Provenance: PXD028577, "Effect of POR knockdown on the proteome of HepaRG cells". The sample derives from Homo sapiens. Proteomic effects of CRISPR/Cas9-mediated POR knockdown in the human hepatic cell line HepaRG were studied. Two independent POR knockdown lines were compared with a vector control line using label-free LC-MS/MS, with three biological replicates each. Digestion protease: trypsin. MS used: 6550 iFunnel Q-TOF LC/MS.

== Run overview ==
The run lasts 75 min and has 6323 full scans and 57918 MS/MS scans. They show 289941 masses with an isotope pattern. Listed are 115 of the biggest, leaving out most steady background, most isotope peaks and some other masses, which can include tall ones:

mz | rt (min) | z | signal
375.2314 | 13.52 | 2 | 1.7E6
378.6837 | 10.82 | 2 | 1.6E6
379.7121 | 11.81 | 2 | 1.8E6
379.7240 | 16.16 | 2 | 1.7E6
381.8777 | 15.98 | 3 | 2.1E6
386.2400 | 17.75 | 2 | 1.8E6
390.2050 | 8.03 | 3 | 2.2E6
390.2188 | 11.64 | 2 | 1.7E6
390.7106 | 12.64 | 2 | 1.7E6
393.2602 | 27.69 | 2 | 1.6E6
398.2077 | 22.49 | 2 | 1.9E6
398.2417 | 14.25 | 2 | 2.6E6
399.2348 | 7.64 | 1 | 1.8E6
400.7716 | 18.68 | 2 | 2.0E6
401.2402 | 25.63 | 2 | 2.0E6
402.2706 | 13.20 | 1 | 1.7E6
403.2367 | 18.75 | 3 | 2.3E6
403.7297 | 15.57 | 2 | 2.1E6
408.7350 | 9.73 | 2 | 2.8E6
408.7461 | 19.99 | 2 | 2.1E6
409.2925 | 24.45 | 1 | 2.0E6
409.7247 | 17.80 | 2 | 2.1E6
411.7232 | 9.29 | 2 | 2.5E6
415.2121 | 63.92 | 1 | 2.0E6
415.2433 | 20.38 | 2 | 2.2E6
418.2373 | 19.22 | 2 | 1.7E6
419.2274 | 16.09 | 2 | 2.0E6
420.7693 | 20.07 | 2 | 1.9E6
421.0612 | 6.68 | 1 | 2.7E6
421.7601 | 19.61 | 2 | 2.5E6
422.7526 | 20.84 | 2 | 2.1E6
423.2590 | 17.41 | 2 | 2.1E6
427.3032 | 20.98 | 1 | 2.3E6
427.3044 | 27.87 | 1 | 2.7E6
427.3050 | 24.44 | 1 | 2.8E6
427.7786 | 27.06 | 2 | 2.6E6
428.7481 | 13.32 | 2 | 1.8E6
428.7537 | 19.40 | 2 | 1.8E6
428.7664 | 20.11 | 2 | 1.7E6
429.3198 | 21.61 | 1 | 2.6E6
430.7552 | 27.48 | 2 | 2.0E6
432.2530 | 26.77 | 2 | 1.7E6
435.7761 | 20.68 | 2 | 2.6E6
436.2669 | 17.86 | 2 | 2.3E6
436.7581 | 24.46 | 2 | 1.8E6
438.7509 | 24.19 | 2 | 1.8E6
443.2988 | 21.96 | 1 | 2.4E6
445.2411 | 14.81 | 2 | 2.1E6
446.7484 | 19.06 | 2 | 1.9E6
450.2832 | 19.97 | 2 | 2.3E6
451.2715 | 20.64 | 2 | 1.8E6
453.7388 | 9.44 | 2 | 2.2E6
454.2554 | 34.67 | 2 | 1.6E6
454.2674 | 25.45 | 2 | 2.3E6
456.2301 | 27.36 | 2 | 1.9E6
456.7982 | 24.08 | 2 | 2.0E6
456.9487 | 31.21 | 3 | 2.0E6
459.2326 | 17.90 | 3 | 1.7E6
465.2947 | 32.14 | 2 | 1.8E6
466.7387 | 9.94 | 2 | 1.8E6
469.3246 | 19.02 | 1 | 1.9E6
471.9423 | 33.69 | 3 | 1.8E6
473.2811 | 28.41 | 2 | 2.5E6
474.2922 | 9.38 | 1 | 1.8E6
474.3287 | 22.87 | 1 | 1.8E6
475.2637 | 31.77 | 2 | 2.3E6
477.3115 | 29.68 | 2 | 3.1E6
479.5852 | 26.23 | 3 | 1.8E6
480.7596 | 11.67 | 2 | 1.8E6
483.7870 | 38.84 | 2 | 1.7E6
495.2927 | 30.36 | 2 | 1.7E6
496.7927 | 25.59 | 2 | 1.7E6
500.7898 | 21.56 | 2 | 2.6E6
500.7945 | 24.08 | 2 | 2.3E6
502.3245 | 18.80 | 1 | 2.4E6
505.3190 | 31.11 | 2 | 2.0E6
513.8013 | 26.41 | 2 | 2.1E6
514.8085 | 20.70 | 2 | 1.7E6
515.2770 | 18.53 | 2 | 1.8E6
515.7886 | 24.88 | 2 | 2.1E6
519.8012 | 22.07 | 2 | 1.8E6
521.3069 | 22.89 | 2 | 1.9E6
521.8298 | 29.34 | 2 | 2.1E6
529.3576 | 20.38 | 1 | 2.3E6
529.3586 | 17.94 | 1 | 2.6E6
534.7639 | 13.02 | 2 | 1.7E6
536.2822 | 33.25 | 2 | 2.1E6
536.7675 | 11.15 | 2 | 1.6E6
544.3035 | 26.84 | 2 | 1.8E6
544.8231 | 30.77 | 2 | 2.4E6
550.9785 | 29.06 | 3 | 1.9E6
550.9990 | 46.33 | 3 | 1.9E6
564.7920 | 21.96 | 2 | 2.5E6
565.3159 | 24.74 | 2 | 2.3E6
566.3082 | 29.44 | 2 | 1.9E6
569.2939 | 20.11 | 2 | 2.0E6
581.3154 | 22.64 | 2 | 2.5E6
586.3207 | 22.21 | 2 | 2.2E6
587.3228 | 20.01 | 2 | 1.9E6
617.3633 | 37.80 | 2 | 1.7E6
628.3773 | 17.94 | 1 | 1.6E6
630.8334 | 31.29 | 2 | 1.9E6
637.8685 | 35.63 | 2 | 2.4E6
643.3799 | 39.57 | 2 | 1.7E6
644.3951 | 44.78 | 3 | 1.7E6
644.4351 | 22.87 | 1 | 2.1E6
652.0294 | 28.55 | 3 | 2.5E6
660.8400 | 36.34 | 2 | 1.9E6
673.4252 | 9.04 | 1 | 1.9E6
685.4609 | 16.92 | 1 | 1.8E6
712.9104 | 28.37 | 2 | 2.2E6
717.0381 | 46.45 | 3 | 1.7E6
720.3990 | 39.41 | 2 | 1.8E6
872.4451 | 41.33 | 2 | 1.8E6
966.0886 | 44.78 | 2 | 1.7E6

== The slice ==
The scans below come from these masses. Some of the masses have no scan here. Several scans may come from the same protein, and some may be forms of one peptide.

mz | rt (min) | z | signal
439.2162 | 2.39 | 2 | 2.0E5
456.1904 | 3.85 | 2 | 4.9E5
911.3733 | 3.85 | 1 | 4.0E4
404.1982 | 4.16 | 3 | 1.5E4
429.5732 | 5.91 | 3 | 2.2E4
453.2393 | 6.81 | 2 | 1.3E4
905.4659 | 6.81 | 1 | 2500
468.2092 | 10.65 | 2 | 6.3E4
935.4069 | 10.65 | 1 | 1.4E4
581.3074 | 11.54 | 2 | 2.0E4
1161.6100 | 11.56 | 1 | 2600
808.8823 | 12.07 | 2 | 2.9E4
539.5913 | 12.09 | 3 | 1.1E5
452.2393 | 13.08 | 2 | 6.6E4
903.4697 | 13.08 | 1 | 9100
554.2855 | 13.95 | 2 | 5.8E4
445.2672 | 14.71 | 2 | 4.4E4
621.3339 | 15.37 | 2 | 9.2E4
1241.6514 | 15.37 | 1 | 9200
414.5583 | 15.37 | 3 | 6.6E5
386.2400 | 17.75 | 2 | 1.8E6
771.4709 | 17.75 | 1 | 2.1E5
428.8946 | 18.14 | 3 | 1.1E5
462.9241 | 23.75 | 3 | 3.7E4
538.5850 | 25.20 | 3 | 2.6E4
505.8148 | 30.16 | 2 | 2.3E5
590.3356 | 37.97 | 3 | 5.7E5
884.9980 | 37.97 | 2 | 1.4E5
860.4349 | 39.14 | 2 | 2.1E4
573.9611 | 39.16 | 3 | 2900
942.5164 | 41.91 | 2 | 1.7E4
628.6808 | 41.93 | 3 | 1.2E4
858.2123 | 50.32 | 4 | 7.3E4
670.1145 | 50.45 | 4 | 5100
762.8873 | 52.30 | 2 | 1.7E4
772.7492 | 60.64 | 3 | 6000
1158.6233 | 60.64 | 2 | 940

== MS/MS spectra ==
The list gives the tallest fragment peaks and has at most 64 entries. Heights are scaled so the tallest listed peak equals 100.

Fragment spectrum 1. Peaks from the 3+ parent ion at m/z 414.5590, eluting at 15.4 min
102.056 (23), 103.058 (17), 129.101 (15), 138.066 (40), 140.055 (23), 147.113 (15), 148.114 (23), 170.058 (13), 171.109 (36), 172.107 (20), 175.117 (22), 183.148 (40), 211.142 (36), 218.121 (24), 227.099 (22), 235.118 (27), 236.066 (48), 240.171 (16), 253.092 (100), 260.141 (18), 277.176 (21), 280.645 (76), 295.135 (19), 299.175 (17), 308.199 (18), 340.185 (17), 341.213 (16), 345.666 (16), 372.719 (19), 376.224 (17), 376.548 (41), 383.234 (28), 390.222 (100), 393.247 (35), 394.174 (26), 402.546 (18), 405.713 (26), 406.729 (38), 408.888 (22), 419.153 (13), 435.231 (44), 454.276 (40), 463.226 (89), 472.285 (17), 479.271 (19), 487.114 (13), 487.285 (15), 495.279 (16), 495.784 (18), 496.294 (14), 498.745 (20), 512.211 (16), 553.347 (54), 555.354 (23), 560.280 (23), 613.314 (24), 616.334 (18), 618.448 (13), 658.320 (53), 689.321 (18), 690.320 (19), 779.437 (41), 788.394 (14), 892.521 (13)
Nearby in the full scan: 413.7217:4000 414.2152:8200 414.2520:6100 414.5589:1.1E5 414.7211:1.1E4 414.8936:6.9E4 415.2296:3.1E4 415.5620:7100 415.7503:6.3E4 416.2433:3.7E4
Best hit: DHPLPEVAHVK (99%)
Source protein: Cytochrome c oxidase subunit 4 isoform 1, mitochondrial (COX4I1, P13073)
Fragment assignments: 147.11 (y1); 383.23 (y3); 454.28 (y4); 553.35 (y5); 277.18 (y5^2); 779.44 (y7); 390.22 (y7^2); 892.52 (y8); 253.09 (b2); 463.23 (b4); 560.28 (b5); 280.65 (b5^2); 689.32 (b6); 788.39 (b7); 498.75 (b9^2); 129.10 (y1-H2O); 435.23 (a4); 408.89 (p-NH3^3); 340.19 (internal LPE)

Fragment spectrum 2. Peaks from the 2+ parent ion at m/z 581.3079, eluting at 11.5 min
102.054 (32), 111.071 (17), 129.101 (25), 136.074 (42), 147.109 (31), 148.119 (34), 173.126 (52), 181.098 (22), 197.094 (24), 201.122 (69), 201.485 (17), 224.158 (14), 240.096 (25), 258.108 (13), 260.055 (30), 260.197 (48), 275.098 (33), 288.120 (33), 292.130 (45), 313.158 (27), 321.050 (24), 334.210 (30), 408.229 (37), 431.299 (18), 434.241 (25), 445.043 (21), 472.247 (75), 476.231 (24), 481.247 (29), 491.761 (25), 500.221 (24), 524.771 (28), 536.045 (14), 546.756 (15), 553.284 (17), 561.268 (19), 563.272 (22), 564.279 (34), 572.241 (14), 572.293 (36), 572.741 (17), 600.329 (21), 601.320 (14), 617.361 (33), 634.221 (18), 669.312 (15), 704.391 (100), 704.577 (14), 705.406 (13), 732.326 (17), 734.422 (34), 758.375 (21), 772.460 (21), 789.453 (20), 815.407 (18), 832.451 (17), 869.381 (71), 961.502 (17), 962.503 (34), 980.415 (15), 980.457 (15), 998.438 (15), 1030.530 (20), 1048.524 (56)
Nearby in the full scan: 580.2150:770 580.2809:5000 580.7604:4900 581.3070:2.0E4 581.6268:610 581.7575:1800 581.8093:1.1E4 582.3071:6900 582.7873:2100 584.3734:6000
Best hit: ISEQSDAK(+43.01)LK (90%)
Source protein: ATP synthase F(1) complex subunit alpha, mitochondrial (ATP5F1A, P25705)
Fragment assignments: 260.20 (y2); 431.30 (y3); 617.36 (y5); 704.39 (y6); 832.45 (y7); 961.50 (y8); 481.25 (y8^2); 1048.52 (y9); 524.77 (y9^2); 201.12 (b2); 129.10 (y1-H2O); 600.33 (y5-NH3); 472.25 (y8-H2O^2); 1030.53 (y9-H2O); 173.13 (a2); 572.29 (p-H2O^2); 102.05 (imm E)

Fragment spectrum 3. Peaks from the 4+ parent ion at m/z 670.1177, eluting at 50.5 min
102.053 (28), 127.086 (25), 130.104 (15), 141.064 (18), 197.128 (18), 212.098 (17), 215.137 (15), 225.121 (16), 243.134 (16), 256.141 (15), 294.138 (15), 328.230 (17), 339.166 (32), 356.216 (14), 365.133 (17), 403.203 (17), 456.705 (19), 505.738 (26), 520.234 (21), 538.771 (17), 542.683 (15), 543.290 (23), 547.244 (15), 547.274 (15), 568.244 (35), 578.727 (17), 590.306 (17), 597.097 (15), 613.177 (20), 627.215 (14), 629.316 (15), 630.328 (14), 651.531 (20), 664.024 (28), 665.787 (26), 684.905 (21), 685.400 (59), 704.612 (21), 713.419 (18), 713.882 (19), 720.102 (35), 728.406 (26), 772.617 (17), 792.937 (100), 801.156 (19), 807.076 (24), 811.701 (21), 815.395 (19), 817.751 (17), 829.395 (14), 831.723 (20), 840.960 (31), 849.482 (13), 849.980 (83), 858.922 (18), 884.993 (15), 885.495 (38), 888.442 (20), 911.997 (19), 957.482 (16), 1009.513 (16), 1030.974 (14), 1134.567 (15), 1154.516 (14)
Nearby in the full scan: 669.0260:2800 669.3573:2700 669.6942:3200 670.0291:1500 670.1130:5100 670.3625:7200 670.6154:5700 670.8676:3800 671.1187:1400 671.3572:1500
Best hit: ELNYFAK(+43.01)ALESPERPFLAILGGAK (35%)
Source protein: Phosphoglycerate kinase 1 (PGK1, P00558), if the peptide is right
Fragment assignments: 684.91 (y13^2); 728.41 (y14^2); 792.94 (y15^2); 849.48 (y16^2); 884.99 (y17^2); 243.13 (b2); 520.23 (b4); 840.96 (y16-NH3^2); 225.12 (b2-H2O); 339.17 (b3-H2O); 538.77 (b9-NH3^2); 215.14 (a2)

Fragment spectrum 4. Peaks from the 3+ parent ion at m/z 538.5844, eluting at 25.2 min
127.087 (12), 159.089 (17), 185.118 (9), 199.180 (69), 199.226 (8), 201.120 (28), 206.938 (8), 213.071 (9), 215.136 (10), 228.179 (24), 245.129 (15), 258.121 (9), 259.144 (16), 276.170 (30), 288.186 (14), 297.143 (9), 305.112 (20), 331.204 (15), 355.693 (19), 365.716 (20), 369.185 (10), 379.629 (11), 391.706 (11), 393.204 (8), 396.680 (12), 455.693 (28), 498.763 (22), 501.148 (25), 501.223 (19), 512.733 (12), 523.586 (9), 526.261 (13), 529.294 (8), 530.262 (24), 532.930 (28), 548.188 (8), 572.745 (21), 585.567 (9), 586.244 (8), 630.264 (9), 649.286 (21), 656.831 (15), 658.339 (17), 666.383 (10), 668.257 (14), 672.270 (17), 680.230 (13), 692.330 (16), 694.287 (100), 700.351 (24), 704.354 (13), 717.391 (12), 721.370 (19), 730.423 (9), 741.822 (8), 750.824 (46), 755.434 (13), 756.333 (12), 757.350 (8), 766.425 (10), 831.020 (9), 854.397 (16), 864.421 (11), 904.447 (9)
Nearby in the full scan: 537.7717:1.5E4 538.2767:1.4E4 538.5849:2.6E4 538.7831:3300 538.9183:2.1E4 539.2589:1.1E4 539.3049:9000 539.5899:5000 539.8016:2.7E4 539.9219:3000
Best hit: ILGADTSVDLEETGR + a potassium ion in place of a proton (+37.956 Da) (site open) (25%)
Source protein: ATP synthase F(1) complex subunit alpha, mitochondrial (ATP5F1A, P25705), if the peptide is right
Fragment assignments: 704.35 (y6); 572.75 (y10^2); 630.26 (y11^2); 694.29 (y13^2); 750.82 (y14^2); 658.34 (b7); 741.82 (y14-H2O^2); 199.18 (a2)

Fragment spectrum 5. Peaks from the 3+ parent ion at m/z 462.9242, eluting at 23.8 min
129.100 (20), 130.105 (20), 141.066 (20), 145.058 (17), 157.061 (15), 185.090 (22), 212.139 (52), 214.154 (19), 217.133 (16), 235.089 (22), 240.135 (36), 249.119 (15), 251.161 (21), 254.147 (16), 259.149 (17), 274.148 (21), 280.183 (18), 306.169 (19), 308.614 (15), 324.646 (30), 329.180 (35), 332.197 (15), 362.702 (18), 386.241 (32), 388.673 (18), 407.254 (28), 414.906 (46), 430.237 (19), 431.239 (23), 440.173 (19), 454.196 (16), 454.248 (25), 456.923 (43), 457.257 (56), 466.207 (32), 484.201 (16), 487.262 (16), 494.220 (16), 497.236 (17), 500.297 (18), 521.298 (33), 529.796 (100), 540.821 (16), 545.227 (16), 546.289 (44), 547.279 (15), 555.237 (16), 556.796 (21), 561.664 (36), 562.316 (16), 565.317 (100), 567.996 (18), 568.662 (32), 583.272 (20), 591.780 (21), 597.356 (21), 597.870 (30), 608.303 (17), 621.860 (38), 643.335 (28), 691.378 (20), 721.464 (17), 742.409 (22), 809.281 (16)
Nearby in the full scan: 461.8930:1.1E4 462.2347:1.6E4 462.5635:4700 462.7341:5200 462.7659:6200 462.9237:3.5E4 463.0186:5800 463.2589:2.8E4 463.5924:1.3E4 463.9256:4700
Best hit: GSLAADKVVEEIR (99%)
Source protein: Peroxisomal multifunctional enzyme type 2 (HSD17B4, P51659)
Fragment assignments: 546.29 (y4); 529.80 (y9^2); 565.32 (y10^2); 621.86 (y11^2); 414.91 (y11^3); 145.06 (b2); 329.18 (b4); 643.34 (b7); 742.41 (b8); 556.80 (y10-NH3^2); 240.14 (b3-H2O); 497.24 (b6-H2O); 362.70 (b8-H2O^2); 456.92 (p-H2O^3); 457.26 (p-NH3^3)

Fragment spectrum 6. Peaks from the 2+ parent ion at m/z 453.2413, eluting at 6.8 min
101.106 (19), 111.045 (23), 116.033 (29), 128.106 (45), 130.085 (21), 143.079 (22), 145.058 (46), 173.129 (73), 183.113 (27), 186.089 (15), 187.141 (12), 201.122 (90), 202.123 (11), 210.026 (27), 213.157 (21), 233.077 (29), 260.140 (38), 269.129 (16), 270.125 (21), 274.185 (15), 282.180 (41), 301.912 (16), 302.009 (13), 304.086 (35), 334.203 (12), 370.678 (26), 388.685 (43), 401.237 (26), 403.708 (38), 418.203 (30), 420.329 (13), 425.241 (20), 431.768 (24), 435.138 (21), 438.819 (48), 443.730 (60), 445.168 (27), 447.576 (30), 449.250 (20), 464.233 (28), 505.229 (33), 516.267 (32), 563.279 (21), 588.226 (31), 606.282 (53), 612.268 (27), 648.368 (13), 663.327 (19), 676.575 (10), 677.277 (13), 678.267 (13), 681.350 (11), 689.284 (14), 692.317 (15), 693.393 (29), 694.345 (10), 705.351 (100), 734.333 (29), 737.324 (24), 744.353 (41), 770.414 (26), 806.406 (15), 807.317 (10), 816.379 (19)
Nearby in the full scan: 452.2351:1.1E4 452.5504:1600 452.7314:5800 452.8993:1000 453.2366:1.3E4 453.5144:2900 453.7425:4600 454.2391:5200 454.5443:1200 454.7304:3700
Best hit: VTVTSEGGR (90%)
Source protein: Basement membrane-specific heparan sulfate proteoglycan core protein (HSPG2, P98160)
Fragment assignments: 418.20 (y4); 505.23 (y5); 606.28 (y6); 705.35 (y7); 806.41 (y8); 201.12 (b2); 401.24 (b4); 183.11 (b2-H2O); 282.18 (b3-H2O); 173.13 (a2); 202.12 (b2 iso1)

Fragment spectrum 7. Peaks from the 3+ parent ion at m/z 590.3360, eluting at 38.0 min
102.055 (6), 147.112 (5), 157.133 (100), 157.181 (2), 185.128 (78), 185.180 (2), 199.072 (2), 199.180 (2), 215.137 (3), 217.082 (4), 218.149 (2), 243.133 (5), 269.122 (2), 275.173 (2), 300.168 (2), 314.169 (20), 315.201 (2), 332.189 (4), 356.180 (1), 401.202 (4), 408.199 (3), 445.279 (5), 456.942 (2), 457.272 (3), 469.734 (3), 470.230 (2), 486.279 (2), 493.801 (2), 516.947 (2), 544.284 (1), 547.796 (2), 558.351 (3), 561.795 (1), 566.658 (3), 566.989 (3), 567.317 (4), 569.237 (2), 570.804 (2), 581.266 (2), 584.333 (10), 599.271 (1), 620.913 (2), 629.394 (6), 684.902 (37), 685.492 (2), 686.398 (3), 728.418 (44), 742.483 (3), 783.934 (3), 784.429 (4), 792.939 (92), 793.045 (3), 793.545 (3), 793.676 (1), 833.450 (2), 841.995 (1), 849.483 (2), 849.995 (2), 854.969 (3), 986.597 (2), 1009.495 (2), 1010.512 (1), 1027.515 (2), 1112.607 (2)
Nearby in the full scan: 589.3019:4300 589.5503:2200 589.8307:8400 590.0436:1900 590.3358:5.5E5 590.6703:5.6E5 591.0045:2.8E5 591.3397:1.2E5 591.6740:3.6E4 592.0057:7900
Best hit: ALESPERPFLAILGGAK (99%)
Source protein: Phosphoglycerate kinase 1 (PGK1, P00558)
Fragment assignments: 147.11 (y1); 218.15 (y2); 275.17 (y3); 332.19 (y4); 445.28 (y5); 558.35 (y6); 629.39 (y7); 315.20 (y7^2); 742.48 (y8); 986.60 (y10); 493.80 (y10^2); 684.90 (y13^2); 728.42 (y14^2); 792.94 (y15^2); 849.48 (y16^2); 566.66 (y16^3); 185.13 (b2); 314.17 (b3); 401.20 (b4); 1027.52 (b9); 570.80 (b10^2); 783.93 (y15-H2O^2); 784.43 (y15-NH3^2); 1009.50 (b9-H2O); 561.80 (b10-H2O^2); 157.13 (a2); 584.33 (p-H2O^3); 199.07 (internal ES-H2O); 215.14 (internal LE-CO); 217.08 (internal ES); 243.13 (internal LE); 102.06 (imm E); 566.99 (y16^3 iso1)

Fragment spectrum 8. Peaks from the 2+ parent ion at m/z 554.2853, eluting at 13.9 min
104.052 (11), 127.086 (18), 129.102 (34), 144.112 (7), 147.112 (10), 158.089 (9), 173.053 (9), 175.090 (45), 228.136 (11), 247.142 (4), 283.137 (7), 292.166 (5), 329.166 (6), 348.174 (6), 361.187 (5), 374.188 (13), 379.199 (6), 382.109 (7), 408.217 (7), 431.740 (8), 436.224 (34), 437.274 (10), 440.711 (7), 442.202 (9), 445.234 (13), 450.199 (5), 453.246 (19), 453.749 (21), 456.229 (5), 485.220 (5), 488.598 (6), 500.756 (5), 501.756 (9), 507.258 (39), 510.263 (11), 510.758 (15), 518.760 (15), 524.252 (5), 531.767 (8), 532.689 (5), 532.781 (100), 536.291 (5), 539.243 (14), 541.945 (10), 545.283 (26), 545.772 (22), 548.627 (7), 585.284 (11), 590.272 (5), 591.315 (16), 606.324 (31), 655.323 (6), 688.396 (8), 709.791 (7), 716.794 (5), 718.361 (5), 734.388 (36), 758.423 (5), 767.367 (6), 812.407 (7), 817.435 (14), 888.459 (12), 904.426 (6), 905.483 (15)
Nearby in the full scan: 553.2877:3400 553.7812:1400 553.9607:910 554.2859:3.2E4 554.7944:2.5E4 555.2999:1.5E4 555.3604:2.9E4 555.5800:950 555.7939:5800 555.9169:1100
Best hit: not identified

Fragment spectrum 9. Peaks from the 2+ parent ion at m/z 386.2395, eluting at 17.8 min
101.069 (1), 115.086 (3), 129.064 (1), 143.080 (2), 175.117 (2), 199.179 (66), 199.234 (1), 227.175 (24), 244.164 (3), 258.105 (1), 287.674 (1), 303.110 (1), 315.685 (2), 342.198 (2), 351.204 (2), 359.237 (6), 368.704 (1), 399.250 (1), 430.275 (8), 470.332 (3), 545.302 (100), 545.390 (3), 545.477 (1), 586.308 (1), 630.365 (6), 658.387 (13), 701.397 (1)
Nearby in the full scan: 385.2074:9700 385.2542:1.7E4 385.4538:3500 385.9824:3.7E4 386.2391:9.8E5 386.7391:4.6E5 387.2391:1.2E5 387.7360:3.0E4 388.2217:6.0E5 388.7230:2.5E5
Best hit: IIDAALR (99%)
Source protein: Cytochrome c oxidase subunit 5A, mitochondrial (COX5A, P20674)
Fragment assignments: 175.12 (y1); 359.24 (y3); 430.28 (y4); 545.30 (y5); 658.39 (y6); 227.18 (b2); 342.20 (b3); 199.18 (a2); 258.11 (internal DAA)
Probable second peptide in the scan: AAC(+57.02)LLPK/2 at m/z 386.72, with 143.08 (b2); 244.16 (y2); 303.11 (b3); 470.33 (y4); 630.37 (y5); 701.40 (y6)

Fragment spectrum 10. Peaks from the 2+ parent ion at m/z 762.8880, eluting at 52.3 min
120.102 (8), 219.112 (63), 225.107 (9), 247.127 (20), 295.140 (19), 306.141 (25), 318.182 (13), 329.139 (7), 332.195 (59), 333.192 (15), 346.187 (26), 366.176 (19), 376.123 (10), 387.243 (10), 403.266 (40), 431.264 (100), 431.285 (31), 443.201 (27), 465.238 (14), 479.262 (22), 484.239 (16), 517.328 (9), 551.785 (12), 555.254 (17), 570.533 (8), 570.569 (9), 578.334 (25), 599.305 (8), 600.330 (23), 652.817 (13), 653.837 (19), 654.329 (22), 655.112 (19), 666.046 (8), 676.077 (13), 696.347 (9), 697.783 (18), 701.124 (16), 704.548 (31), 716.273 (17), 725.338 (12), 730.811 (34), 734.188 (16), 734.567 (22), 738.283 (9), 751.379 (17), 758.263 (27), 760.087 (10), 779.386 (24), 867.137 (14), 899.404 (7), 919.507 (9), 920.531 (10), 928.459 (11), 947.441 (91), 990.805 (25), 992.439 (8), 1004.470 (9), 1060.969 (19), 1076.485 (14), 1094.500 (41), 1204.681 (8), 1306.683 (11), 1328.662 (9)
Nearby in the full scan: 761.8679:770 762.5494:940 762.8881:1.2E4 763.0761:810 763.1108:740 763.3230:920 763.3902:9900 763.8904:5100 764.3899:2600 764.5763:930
Best hit: FALVFPLMYHTW (99%)
Source protein: Succinate dehydrogenase cytochrome b560 subunit, mitochondrial (SDHC, Q99643)
Fragment assignments: 306.14 (y2); 443.20 (y3); 947.44 (y7); 1094.50 (y8); 653.84 (y10^2); 219.11 (b2); 332.20 (b3); 431.26 (b4); 578.33 (b5); 919.51 (b8); 403.27 (a4)

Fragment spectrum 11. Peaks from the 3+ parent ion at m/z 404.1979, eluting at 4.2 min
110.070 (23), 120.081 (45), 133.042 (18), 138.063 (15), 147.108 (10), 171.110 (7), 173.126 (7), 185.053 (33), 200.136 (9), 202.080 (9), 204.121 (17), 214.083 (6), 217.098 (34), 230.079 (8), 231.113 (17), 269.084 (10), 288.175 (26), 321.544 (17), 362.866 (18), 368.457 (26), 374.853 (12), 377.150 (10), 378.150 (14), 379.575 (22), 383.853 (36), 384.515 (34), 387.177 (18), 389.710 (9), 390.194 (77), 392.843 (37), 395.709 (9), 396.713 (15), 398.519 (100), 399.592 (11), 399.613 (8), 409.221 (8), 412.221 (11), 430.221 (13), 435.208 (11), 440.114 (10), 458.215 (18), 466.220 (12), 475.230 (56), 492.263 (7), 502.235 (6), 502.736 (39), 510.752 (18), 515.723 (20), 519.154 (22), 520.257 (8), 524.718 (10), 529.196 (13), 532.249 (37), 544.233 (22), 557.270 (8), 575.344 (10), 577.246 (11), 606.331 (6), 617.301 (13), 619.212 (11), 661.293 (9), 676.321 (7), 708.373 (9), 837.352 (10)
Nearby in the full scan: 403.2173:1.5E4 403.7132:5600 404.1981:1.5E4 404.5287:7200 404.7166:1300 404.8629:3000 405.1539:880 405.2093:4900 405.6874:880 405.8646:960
Best hit: FNDGSDEK(+43.01)KK (10%) or FNDGSDEKKK(+43.01) (10%) or FNDGSDEKK(+43.01)K (5%)
Source protein: ATP synthase F(1) complex subunit alpha, mitochondrial (ATP5F1A, P25705), if the peptide is right
Fragment assignments (first sequence): 147.11 (y1); 575.34 (y4); 288.18 (y4^2); 475.23 (y8^2); 532.25 (y9^2); 466.22 (y8-H2O^2); 398.52 (p-NH3^3); 120.08 (imm F)

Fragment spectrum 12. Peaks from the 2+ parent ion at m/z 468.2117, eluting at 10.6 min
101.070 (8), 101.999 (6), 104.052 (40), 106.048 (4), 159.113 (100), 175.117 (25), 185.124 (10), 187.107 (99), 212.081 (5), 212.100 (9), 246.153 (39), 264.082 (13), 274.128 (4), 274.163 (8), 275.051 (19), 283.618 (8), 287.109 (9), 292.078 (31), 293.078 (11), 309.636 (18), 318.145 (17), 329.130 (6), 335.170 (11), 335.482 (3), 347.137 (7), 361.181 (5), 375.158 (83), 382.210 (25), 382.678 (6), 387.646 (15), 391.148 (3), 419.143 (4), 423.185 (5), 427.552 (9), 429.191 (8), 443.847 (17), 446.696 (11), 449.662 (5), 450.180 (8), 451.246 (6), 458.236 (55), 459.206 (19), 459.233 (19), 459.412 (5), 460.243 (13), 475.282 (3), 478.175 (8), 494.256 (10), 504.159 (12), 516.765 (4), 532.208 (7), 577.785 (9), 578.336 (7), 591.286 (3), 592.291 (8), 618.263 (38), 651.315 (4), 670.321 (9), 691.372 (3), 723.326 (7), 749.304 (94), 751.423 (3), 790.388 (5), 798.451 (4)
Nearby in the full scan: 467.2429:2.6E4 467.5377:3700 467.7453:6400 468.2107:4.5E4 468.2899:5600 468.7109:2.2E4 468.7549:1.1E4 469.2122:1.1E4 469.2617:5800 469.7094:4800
Best hit: SVMC(+57.02)PDAR (90%)
Source protein: Progranulin (GRN, P28799)
Fragment assignments: 175.12 (y1); 246.15 (y2); 361.18 (y3); 458.24 (y4); 618.26 (y5); 309.64 (y5^2); 749.30 (y6); 375.16 (y6^2); 187.11 (b2); 318.15 (b3); 478.18 (b4); 159.11 (a2); 450.18 (a4); 459.21 (p-H2O^2); 264.08 (internal MC(+57.02)-CO); 292.08 (internal MC(+57.02)); 391.15 (internal VMC(+57.02)); 504.16 (internal MC(+57.02)PD); 104.05 (imm M)

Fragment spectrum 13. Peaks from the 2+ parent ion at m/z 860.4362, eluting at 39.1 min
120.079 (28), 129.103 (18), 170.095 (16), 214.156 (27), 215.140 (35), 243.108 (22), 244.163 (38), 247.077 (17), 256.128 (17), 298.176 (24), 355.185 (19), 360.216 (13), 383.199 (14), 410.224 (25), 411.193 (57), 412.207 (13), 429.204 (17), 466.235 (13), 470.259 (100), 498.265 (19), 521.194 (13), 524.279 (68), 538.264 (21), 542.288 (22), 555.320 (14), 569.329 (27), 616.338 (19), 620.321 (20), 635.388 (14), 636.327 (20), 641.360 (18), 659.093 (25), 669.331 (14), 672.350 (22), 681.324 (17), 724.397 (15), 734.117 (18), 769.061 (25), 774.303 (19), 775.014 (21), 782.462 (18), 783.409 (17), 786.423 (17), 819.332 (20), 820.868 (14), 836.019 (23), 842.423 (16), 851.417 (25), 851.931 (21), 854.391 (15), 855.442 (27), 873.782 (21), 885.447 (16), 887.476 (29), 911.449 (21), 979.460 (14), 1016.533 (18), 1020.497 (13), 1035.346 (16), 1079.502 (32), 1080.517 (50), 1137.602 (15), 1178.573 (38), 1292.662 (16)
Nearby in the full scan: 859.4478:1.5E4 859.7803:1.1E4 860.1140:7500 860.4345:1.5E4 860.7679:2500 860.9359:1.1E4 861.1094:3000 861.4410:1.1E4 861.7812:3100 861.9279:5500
Best hit: (+43.01)-GINTLVTYDMVPEPK (85%)
Source protein: Cytochrome c oxidase subunit 5A, mitochondrial (COX5A, P20674)
Fragment assignments: 244.16 (y2); 470.26 (y4); 569.33 (y5); 1079.50 (y9); 1178.57 (y10); 429.20 (b4); 542.29 (b5); 641.36 (b6); 1020.50 (b9); 129.10 (y1-H2O); 411.19 (b4-H2O); 524.28 (b5-H2O); 724.40 (b7-H2O); 851.42 (p-H2O^2); 851.93 (p-NH3^2)

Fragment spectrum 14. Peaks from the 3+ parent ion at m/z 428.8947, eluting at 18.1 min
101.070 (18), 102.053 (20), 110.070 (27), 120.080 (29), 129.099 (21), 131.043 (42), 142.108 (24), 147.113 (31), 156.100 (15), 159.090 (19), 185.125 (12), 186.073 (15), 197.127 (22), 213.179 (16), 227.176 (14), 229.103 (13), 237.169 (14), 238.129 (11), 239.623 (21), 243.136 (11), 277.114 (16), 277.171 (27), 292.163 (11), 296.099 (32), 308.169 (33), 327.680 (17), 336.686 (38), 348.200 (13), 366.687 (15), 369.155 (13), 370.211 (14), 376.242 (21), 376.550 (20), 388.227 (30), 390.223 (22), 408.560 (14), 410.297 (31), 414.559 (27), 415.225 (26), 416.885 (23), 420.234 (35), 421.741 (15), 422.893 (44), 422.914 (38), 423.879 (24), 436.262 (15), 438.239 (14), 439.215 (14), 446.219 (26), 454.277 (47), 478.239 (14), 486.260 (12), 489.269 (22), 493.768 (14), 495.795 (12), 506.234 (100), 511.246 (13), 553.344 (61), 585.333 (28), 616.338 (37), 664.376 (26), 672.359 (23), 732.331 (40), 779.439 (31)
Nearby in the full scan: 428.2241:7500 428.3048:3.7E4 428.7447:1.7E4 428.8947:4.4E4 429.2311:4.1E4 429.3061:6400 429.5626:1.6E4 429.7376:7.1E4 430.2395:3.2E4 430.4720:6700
Compared with scan 1, the neutral mass is about 43.01 Da heavier. Recurring here: scan 1's y1, y4, y5, y7 and y7^2. Moved by the same mass: that scan's b2 to 296.10, b4 to 506.23, b6 to 732.33.
Best hit: (+43.01)-DHPLPEVAHVK (80%)
Source protein: Cytochrome c oxidase subunit 4 isoform 1, mitochondrial (COX4I1, P13073), if the peptide is right
Fragment assignments: 147.11 (y1); 454.28 (y4); 553.34 (y5); 779.44 (y7); 390.22 (y7^2); 296.10 (b2); 506.23 (b4); 732.33 (b6); 664.38 (y6-H2O); 511.25 (b9-H2O^2); 131.04 (a1); 478.24 (a4); 422.89 (p-H2O^3); 308.17 (internal VAH); 348.20 (internal HPL); 102.05 (imm E); 110.07 (imm H)

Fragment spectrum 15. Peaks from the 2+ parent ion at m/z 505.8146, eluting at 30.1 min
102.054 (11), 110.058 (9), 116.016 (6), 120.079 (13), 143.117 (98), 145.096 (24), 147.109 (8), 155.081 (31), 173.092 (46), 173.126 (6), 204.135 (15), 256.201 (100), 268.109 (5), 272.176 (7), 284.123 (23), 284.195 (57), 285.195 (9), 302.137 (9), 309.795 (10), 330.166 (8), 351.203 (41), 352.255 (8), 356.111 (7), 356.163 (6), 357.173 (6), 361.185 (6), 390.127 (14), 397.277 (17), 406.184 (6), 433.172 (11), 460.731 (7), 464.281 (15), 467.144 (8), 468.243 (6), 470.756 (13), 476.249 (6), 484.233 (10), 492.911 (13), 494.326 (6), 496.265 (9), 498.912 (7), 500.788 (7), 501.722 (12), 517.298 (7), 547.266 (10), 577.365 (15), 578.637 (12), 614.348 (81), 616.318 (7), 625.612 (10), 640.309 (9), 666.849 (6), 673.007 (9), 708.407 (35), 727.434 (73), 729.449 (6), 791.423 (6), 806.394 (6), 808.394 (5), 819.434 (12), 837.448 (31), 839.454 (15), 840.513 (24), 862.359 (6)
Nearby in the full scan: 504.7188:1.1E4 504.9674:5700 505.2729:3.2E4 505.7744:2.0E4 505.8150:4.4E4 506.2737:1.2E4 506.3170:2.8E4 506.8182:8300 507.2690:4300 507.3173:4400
Best hit: LAVIPWGVR (65%)
Source protein: Beta-klotho (KLB, Q86Z14), if the peptide is right
Fragment assignments: 517.30 (y4); 614.35 (y5); 727.43 (y6); 284.20 (b3); 397.28 (b4); 494.33 (b5); 256.20 (a3)

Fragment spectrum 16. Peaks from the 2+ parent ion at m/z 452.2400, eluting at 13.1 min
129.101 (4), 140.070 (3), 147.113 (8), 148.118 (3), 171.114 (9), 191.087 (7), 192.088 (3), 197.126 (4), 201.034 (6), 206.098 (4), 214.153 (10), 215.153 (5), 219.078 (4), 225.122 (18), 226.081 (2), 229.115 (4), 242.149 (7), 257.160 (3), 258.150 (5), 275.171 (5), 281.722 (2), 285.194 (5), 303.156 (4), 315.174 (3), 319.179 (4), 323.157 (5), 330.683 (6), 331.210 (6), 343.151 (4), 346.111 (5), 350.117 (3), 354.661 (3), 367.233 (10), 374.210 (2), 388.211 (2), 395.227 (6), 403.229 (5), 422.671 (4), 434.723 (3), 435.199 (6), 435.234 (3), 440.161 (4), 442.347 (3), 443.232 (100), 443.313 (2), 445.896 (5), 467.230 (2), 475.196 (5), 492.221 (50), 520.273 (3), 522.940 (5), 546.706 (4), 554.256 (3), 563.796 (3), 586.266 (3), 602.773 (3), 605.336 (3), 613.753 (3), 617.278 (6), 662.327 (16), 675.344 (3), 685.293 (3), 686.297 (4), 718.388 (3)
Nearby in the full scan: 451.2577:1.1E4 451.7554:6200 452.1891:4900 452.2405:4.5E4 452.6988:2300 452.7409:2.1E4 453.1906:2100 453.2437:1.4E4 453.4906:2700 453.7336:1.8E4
Best hit: QLGLGC(+57.02)QK (99%)
Source protein: Aminoacylase-1 (ACY1, Q03154)
Fragment assignments: 147.11 (y1); 275.17 (y2); 435.20 (y3); 492.22 (y4); 303.16 (y5^2); 662.33 (y6); 388.21 (y7^2); 242.15 (b2); 129.10 (y1-H2O); 257.16 (y2-H2O); 475.20 (y4-NH3); 323.16 (y6-NH3^2); 225.12 (b2-NH3); 395.23 (b4-NH3); 214.15 (a2); 443.23 (p-H2O^2); 171.11 (internal LG)

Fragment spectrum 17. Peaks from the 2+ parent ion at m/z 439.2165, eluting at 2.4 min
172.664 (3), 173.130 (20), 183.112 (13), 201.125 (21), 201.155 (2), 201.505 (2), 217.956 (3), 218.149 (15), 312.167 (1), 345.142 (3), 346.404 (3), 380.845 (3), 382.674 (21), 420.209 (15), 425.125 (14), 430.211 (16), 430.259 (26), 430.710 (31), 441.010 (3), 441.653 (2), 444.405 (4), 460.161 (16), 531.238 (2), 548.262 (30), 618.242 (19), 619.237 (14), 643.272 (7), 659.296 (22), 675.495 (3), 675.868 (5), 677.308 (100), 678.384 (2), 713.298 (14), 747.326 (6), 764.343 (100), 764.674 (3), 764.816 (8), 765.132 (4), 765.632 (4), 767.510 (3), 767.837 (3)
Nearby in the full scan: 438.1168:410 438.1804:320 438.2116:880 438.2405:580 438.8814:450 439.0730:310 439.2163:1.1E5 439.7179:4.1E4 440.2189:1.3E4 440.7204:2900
Against scan 2, the neutral mass is about 284.18 Da lighter. Shared peaks include that scan's b2. Shifted by that mass, divided by the ion's charge: that scan's y6 to 420.21 (y4 here), y7 to 548.26 (y5 here), y8 to 677.31 (y6 here), y9 to 764.34 (y7 here), y9^2 to 382.67 (y7^2 here).
Best hit: ISEQSDAK (99%)
Source protein: ATP synthase F(1) complex subunit alpha, mitochondrial (ATP5F1A, P25705)
Fragment assignments: 218.15 (y2); 420.21 (y4); 548.26 (y5); 677.31 (y6); 764.34 (y7); 382.67 (y7^2); 201.13 (b2); 531.24 (y5-NH3); 659.30 (y6-H2O); 747.33 (y7-NH3); 183.11 (b2-H2O); 713.30 (b7-H2O); 173.13 (a2); 430.21 (p-H2O^2); 430.71 (p-NH3^2); 345.14 (internal SEQ)

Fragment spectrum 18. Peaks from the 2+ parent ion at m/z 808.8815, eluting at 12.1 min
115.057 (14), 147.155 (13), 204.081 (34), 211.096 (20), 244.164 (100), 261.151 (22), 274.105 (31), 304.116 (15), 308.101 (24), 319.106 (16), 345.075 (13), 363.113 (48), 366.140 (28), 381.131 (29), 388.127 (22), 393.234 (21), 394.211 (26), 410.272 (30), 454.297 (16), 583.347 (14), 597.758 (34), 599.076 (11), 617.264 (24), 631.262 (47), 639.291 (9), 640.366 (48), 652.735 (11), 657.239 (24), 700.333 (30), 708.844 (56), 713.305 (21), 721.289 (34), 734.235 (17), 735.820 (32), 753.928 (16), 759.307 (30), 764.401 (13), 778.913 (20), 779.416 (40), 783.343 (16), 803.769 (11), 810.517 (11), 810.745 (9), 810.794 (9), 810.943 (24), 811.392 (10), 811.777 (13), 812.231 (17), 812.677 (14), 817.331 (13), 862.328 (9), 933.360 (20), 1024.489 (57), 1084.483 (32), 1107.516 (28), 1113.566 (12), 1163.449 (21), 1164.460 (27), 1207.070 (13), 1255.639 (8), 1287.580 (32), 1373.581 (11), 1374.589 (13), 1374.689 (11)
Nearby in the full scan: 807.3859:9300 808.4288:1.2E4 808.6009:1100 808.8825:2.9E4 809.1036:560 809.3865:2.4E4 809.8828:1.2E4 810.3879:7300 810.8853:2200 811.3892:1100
Best hit: NSC(+57.02)AADDKATEPLPK (99%)
Source protein: Glycine amidinotransferase, mitochondrial (GATM, P50440)
Fragment assignments: 244.16 (y2); 454.30 (y4); 583.35 (y5); 1113.57 (y10); 1255.64 (y12); 734.24 (b7); 862.33 (b8); 933.36 (b9); 1163.45 (b11); 1373.58 (b13); 735.82 (b14^2); 1164.46 (b11 iso1); 1374.59 (b13 iso1)

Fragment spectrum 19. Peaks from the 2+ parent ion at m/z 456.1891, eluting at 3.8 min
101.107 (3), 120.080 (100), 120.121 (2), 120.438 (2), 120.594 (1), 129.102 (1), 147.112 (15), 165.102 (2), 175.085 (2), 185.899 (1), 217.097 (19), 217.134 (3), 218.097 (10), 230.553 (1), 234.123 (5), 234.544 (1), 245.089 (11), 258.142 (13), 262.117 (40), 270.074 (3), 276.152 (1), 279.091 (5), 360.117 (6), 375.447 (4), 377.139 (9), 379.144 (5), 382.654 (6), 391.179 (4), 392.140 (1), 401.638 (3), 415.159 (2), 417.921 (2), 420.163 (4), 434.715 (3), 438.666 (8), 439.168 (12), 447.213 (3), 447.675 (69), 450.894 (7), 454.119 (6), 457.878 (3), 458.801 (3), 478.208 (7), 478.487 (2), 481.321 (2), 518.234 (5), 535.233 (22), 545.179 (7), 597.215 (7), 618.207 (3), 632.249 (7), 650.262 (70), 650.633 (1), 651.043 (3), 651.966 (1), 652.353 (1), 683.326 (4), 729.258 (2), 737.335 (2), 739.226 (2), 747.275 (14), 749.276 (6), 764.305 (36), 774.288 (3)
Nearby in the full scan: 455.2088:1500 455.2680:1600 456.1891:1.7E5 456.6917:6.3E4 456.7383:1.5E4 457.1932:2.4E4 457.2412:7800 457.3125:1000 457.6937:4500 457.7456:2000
Best hit: FNDGSDEK (99%)
Source protein: ATP synthase F(1) complex subunit alpha, mitochondrial (ATP5F1A, P25705)
Fragment assignments: 147.11 (y1); 276.15 (y2); 391.18 (y3); 478.21 (y4); 535.23 (y5); 650.26 (y6); 764.31 (y7); 382.65 (y7^2); 262.12 (b2); 377.14 (b3); 129.10 (y1-H2O); 258.14 (y2-H2O); 632.25 (y6-H2O); 747.28 (y7-NH3); 245.09 (b2-NH3); 360.12 (b3-NH3); 618.21 (b6-H2O); 234.12 (a2); 447.68 (p-NH3^2); 101.11 (imm K); 120.08 (imm F)

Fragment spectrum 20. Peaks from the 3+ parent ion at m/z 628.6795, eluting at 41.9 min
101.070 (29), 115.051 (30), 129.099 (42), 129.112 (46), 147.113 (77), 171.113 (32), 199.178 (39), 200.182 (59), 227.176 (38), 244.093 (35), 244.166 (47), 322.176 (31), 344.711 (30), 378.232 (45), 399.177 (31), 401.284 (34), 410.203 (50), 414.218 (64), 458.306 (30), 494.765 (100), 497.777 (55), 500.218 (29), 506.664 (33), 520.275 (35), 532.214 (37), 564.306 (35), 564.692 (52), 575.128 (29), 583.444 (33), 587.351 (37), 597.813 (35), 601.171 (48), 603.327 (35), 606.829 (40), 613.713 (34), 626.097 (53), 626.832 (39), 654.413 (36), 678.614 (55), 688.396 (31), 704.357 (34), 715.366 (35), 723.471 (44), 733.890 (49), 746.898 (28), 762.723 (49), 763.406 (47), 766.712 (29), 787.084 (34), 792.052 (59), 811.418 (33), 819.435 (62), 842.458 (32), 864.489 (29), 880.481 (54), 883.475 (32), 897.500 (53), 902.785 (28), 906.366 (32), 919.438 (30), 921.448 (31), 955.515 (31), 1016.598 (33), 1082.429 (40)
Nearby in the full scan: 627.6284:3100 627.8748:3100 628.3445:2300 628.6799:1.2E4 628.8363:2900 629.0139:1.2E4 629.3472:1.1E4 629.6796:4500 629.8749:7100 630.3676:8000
Best hit: LLLNLSENPAMTEGLLR (99%)
Source protein: Armadillo repeat-containing protein 10 (ARMC10, Q8N2F6)
Fragment assignments: 401.28 (y3); 458.31 (y4); 587.35 (y5); 688.40 (y6); 819.44 (y7); 227.18 (b2); 654.41 (b6); 897.50 (b8); 880.48 (b8-NH3); 199.18 (a2); 129.11 (imm R)

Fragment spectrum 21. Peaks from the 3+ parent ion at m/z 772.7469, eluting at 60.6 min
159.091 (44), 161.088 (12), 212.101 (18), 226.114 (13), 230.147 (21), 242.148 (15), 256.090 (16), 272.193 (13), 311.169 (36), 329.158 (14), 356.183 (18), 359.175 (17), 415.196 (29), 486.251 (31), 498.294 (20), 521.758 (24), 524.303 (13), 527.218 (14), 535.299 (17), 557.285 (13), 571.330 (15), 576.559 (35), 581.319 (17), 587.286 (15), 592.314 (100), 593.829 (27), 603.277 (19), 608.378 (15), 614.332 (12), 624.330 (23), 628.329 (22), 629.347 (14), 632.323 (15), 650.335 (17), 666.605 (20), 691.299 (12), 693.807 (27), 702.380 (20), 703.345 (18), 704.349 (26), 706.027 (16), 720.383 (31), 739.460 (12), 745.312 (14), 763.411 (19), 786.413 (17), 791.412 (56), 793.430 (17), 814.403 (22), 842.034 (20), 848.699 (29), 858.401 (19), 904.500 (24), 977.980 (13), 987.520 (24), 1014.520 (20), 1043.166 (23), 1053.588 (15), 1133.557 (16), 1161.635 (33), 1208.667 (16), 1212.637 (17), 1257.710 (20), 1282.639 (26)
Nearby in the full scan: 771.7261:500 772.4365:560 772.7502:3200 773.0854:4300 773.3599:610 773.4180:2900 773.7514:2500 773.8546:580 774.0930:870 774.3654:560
Best hit: LDWATAEALALGSLLAQGFNVR (90%)
Source protein: 2-oxoadipate dehydrogenase complex component E1 (DHTKD1, Q96HY7)
Fragment assignments: 535.30 (y4); 592.31 (y5); 720.38 (y6); 791.41 (y7); 904.50 (y8); 1161.64 (y11); 581.32 (y11^2); 415.20 (b3); 587.29 (b5); 858.40 (b8); 1212.64 (b12); 703.35 (y6-NH3); 1257.71 (y12-NH3); 629.35 (y12-NH3^2); 242.15 (internal ALG); 159.09 (imm W)

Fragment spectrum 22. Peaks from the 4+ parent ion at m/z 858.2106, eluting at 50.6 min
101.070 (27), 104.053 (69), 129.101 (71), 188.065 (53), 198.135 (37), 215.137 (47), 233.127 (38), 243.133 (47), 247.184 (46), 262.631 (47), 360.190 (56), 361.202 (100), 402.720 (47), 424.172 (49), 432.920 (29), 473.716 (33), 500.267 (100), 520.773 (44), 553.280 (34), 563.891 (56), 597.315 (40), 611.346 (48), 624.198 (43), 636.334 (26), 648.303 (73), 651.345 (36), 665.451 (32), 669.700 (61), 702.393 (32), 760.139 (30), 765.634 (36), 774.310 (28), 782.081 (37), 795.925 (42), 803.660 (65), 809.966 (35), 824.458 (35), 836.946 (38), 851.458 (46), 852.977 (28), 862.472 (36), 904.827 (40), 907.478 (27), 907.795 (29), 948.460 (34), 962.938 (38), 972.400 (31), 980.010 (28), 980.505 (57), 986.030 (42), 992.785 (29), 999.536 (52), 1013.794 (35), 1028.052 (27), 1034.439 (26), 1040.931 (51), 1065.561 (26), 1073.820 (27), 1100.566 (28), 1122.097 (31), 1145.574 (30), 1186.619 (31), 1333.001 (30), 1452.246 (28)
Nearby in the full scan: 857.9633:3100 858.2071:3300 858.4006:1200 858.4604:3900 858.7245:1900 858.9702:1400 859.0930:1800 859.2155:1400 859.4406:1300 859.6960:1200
Best hit: EIYPYVIQELRPTLNELGISTPEELGLDKV via the M+1 peak (50%) or EIYPYVIQELRPTLN(+0.98)ELGISTPEELGLDKV (5%)
Source protein: Cytochrome c oxidase subunit 5A, mitochondrial (COX5A, P20674), if the peptide is right
Fragment assignments (first sequence): 361.20 (y3); 999.54 (y9); 500.27 (y9^2); 1100.57 (y10); 243.13 (b2); 980.01 (b16^2); 648.30 (b5-H2O); 1028.05 (b17-NH3^2); 215.14 (a2); 101.07 (imm Q); 980.51 (b16^2 iso1)

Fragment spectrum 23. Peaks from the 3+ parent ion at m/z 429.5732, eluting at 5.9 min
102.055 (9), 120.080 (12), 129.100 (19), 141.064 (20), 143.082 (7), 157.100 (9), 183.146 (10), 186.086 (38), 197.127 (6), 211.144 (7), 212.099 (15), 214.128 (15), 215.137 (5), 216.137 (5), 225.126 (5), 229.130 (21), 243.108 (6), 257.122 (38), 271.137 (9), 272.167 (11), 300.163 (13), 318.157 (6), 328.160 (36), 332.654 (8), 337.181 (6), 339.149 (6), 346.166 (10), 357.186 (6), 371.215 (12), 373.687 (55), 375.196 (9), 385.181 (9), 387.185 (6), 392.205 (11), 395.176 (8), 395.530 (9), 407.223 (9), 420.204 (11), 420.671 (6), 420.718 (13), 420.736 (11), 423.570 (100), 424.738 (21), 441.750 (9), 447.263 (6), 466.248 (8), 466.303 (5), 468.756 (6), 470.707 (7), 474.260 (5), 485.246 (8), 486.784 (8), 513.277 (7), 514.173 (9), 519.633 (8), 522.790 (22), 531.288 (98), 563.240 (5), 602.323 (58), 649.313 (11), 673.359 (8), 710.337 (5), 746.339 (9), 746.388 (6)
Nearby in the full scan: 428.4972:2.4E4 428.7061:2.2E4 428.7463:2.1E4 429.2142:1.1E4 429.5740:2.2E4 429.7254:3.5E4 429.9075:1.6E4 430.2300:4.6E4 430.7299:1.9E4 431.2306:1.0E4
Best hit: unidentified
Several fragments fit a peptide of similar m/z: GGAAAGVEAR/2 at m/z 429.73, with 186.09 (b3); 257.12 (b4); 328.16 (b5); 375.20 (y3); 385.18 (b6); 531.29 (y5); 602.32 (y6); 673.36 (y7)

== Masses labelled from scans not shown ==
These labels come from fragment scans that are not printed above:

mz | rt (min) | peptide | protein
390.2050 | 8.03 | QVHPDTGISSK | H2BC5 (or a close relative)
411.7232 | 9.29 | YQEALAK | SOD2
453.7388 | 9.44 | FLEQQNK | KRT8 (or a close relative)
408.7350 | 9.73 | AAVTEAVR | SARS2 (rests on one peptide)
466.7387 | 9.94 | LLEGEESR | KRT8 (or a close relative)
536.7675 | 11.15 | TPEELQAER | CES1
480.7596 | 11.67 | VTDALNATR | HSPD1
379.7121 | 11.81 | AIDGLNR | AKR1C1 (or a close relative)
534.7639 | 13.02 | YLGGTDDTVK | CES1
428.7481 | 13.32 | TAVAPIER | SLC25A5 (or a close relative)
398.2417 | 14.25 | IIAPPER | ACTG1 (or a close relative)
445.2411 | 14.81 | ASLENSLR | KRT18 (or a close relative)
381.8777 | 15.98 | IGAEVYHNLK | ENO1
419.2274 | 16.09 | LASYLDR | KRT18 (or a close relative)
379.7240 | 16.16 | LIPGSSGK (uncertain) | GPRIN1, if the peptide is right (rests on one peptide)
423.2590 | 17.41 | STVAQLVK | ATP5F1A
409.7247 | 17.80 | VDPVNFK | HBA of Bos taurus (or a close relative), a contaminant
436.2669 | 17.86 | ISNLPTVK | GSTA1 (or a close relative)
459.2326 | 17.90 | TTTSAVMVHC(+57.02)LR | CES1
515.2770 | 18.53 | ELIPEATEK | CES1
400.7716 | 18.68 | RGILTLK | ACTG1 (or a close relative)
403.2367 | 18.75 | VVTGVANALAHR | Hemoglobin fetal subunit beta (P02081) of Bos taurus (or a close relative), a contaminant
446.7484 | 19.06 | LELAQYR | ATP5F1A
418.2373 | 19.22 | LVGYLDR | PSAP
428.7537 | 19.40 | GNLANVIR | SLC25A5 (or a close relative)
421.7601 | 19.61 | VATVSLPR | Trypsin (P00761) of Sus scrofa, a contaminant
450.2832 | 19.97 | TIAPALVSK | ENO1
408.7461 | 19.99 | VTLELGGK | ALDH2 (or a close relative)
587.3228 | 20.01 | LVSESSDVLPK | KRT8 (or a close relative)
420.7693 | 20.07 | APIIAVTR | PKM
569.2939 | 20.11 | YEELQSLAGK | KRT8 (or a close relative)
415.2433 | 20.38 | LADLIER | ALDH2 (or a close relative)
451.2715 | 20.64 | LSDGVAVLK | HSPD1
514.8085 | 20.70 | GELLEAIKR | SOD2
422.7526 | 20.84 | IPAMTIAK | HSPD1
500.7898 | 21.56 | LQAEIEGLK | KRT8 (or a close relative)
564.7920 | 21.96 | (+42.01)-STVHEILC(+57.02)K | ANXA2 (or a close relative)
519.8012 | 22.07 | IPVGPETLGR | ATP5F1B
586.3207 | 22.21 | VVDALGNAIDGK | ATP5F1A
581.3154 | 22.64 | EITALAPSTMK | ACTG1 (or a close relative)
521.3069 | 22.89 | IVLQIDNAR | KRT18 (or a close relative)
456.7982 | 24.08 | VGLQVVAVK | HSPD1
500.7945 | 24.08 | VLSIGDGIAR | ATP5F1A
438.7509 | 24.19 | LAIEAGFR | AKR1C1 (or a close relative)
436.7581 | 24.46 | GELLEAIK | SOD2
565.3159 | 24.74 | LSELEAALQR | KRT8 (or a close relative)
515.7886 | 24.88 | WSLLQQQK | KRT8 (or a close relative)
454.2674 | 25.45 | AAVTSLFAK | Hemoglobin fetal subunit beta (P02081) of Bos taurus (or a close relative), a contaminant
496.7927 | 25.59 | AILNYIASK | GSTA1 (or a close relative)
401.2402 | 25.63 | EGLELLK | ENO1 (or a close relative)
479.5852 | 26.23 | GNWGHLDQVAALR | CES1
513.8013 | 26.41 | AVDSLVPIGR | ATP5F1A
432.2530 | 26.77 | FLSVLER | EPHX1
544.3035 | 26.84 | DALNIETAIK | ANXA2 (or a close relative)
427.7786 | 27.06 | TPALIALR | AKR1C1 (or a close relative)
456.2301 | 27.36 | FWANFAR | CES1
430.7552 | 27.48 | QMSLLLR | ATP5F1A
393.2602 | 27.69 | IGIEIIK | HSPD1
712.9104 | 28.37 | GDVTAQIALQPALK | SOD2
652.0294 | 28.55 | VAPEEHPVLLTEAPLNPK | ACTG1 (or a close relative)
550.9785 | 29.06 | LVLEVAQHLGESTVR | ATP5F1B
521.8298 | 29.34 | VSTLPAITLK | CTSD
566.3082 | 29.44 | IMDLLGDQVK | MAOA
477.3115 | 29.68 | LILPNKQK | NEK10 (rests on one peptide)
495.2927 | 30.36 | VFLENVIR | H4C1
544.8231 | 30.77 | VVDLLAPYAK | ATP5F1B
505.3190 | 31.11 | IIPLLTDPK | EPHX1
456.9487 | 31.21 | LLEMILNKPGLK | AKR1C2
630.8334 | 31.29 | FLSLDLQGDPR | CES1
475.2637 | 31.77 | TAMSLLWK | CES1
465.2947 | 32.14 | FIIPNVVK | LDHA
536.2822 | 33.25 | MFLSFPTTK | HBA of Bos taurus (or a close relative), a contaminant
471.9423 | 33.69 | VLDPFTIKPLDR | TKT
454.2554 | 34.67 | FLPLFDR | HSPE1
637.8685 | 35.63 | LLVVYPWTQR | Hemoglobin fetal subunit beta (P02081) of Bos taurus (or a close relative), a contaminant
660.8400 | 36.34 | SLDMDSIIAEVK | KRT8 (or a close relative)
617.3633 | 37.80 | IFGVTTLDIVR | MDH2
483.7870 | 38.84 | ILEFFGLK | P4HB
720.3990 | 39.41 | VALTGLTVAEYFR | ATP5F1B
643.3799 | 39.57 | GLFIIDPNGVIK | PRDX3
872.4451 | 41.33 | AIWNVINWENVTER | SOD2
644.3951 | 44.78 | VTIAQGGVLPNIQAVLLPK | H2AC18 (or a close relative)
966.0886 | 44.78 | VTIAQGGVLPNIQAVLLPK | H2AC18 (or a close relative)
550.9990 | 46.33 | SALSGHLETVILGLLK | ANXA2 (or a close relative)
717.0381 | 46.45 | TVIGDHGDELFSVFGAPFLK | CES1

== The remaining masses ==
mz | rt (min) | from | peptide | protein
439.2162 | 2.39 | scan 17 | ISEQSDAK | ATP5F1A
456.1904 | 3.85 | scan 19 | FNDGSDEK | ATP5F1A
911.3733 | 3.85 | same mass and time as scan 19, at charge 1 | FNDGSDEK | ATP5F1A
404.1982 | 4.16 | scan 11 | FNDGSDEK(+43.01)KK (only a guess) | ATP5F1A, if the peptide is right
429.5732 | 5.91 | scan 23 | unassigned | -
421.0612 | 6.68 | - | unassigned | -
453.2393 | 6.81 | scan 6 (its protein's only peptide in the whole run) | VTVTSEGGR | HSPG2 (rests on one peptide)
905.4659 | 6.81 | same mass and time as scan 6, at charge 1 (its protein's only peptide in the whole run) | VTVTSEGGR | HSPG2 (rests on one peptide)
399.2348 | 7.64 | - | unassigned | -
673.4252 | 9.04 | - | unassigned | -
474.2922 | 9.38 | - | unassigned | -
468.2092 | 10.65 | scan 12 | SVMC(+57.02)PDAR | GRN
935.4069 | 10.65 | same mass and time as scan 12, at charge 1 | SVMC(+57.02)PDAR | GRN
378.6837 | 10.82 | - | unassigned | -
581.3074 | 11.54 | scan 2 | ISEQSDAK(+43.01)LK | ATP5F1A
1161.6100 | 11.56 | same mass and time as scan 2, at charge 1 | ISEQSDAK(+43.01)LK | ATP5F1A
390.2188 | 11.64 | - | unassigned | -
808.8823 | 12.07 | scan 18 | NSC(+57.02)AADDKATEPLPK | GATM
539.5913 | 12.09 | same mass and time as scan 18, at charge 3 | NSC(+57.02)AADDKATEPLPK | GATM
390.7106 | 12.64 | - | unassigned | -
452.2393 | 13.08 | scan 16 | QLGLGC(+57.02)QK | ACY1
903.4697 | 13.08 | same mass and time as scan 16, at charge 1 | QLGLGC(+57.02)QK | ACY1
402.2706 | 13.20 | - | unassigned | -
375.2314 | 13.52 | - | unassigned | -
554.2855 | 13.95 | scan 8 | unassigned | -
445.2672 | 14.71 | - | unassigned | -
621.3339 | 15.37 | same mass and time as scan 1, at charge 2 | DHPLPEVAHVK | COX4I1
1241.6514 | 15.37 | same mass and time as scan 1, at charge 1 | DHPLPEVAHVK | COX4I1
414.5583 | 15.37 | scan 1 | DHPLPEVAHVK | COX4I1
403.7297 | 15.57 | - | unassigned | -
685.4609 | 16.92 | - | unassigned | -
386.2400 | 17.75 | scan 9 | IIDAALR | COX5A
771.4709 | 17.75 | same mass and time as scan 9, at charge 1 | IIDAALR | COX5A
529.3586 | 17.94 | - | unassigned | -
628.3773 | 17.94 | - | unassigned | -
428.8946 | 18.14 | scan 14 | (+43.01)-DHPLPEVAHVK (uncertain) | COX4I1, if the peptide is right
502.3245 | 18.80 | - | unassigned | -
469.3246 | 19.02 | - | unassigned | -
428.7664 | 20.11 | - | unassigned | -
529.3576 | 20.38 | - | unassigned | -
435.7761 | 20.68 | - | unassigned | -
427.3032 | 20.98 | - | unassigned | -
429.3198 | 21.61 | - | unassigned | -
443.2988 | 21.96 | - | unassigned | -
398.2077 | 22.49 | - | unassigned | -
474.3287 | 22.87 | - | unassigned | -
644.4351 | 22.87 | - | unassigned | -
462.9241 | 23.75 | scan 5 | GSLAADKVVEEIR | HSD17B4
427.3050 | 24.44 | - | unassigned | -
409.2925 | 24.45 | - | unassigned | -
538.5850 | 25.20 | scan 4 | ILGADTSVDLEETGR with a potassium ion in place of a proton (+37.956 Da) (unlocalised) (only a guess) | ATP5F1A, if the peptide is right
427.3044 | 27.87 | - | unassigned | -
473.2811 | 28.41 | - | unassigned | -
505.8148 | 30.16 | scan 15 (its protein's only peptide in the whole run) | LAVIPWGVR (uncertain) | KLB, if the peptide is right (rests on one peptide)
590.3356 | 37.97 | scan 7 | ALESPERPFLAILGGAK | PGK1
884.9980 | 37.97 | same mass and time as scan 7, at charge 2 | ALESPERPFLAILGGAK | PGK1
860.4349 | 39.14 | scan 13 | (+43.01)-GINTLVTYDMVPEPK | COX5A
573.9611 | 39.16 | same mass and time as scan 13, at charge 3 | (+43.01)-GINTLVTYDMVPEPK | COX5A
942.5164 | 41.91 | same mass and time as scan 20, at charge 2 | LLLNLSENPAMTEGLLR | ARMC10
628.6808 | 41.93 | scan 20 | LLLNLSENPAMTEGLLR | ARMC10
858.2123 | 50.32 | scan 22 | EIYPYVIQELRPTLNELGISTPEELGLDKV via the M+1 peak (uncertain) | COX5A, if the peptide is right
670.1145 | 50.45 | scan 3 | ELNYFAK(+43.01)ALESPERPFLAILGGAK (only a guess) | PGK1, if the peptide is right
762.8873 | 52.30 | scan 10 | FALVFPLMYHTW | SDHC
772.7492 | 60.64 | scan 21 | LDWATAEALALGSLLAQGFNVR | DHTKD1
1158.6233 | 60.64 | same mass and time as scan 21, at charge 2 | LDWATAEALALGSLLAQGFNVR | DHTKD1
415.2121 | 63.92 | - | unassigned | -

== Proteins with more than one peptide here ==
- Scans 2, 17 and 19: 3 peptides of ATP synthase F(1) complex subunit alpha, mitochondrial (ATP5F1A, P25705). These scans cover residues 232-239 and 532-541 of its 553 residues. Scans 4 and 11 may belong here too.
- Scans 9 and 13: 2 peptides of Cytochrome c oxidase subunit 5A, mitochondrial (COX5A, P20674). These scans cover residues 73-94 of its 150 residues. Scan 22 may belong here too.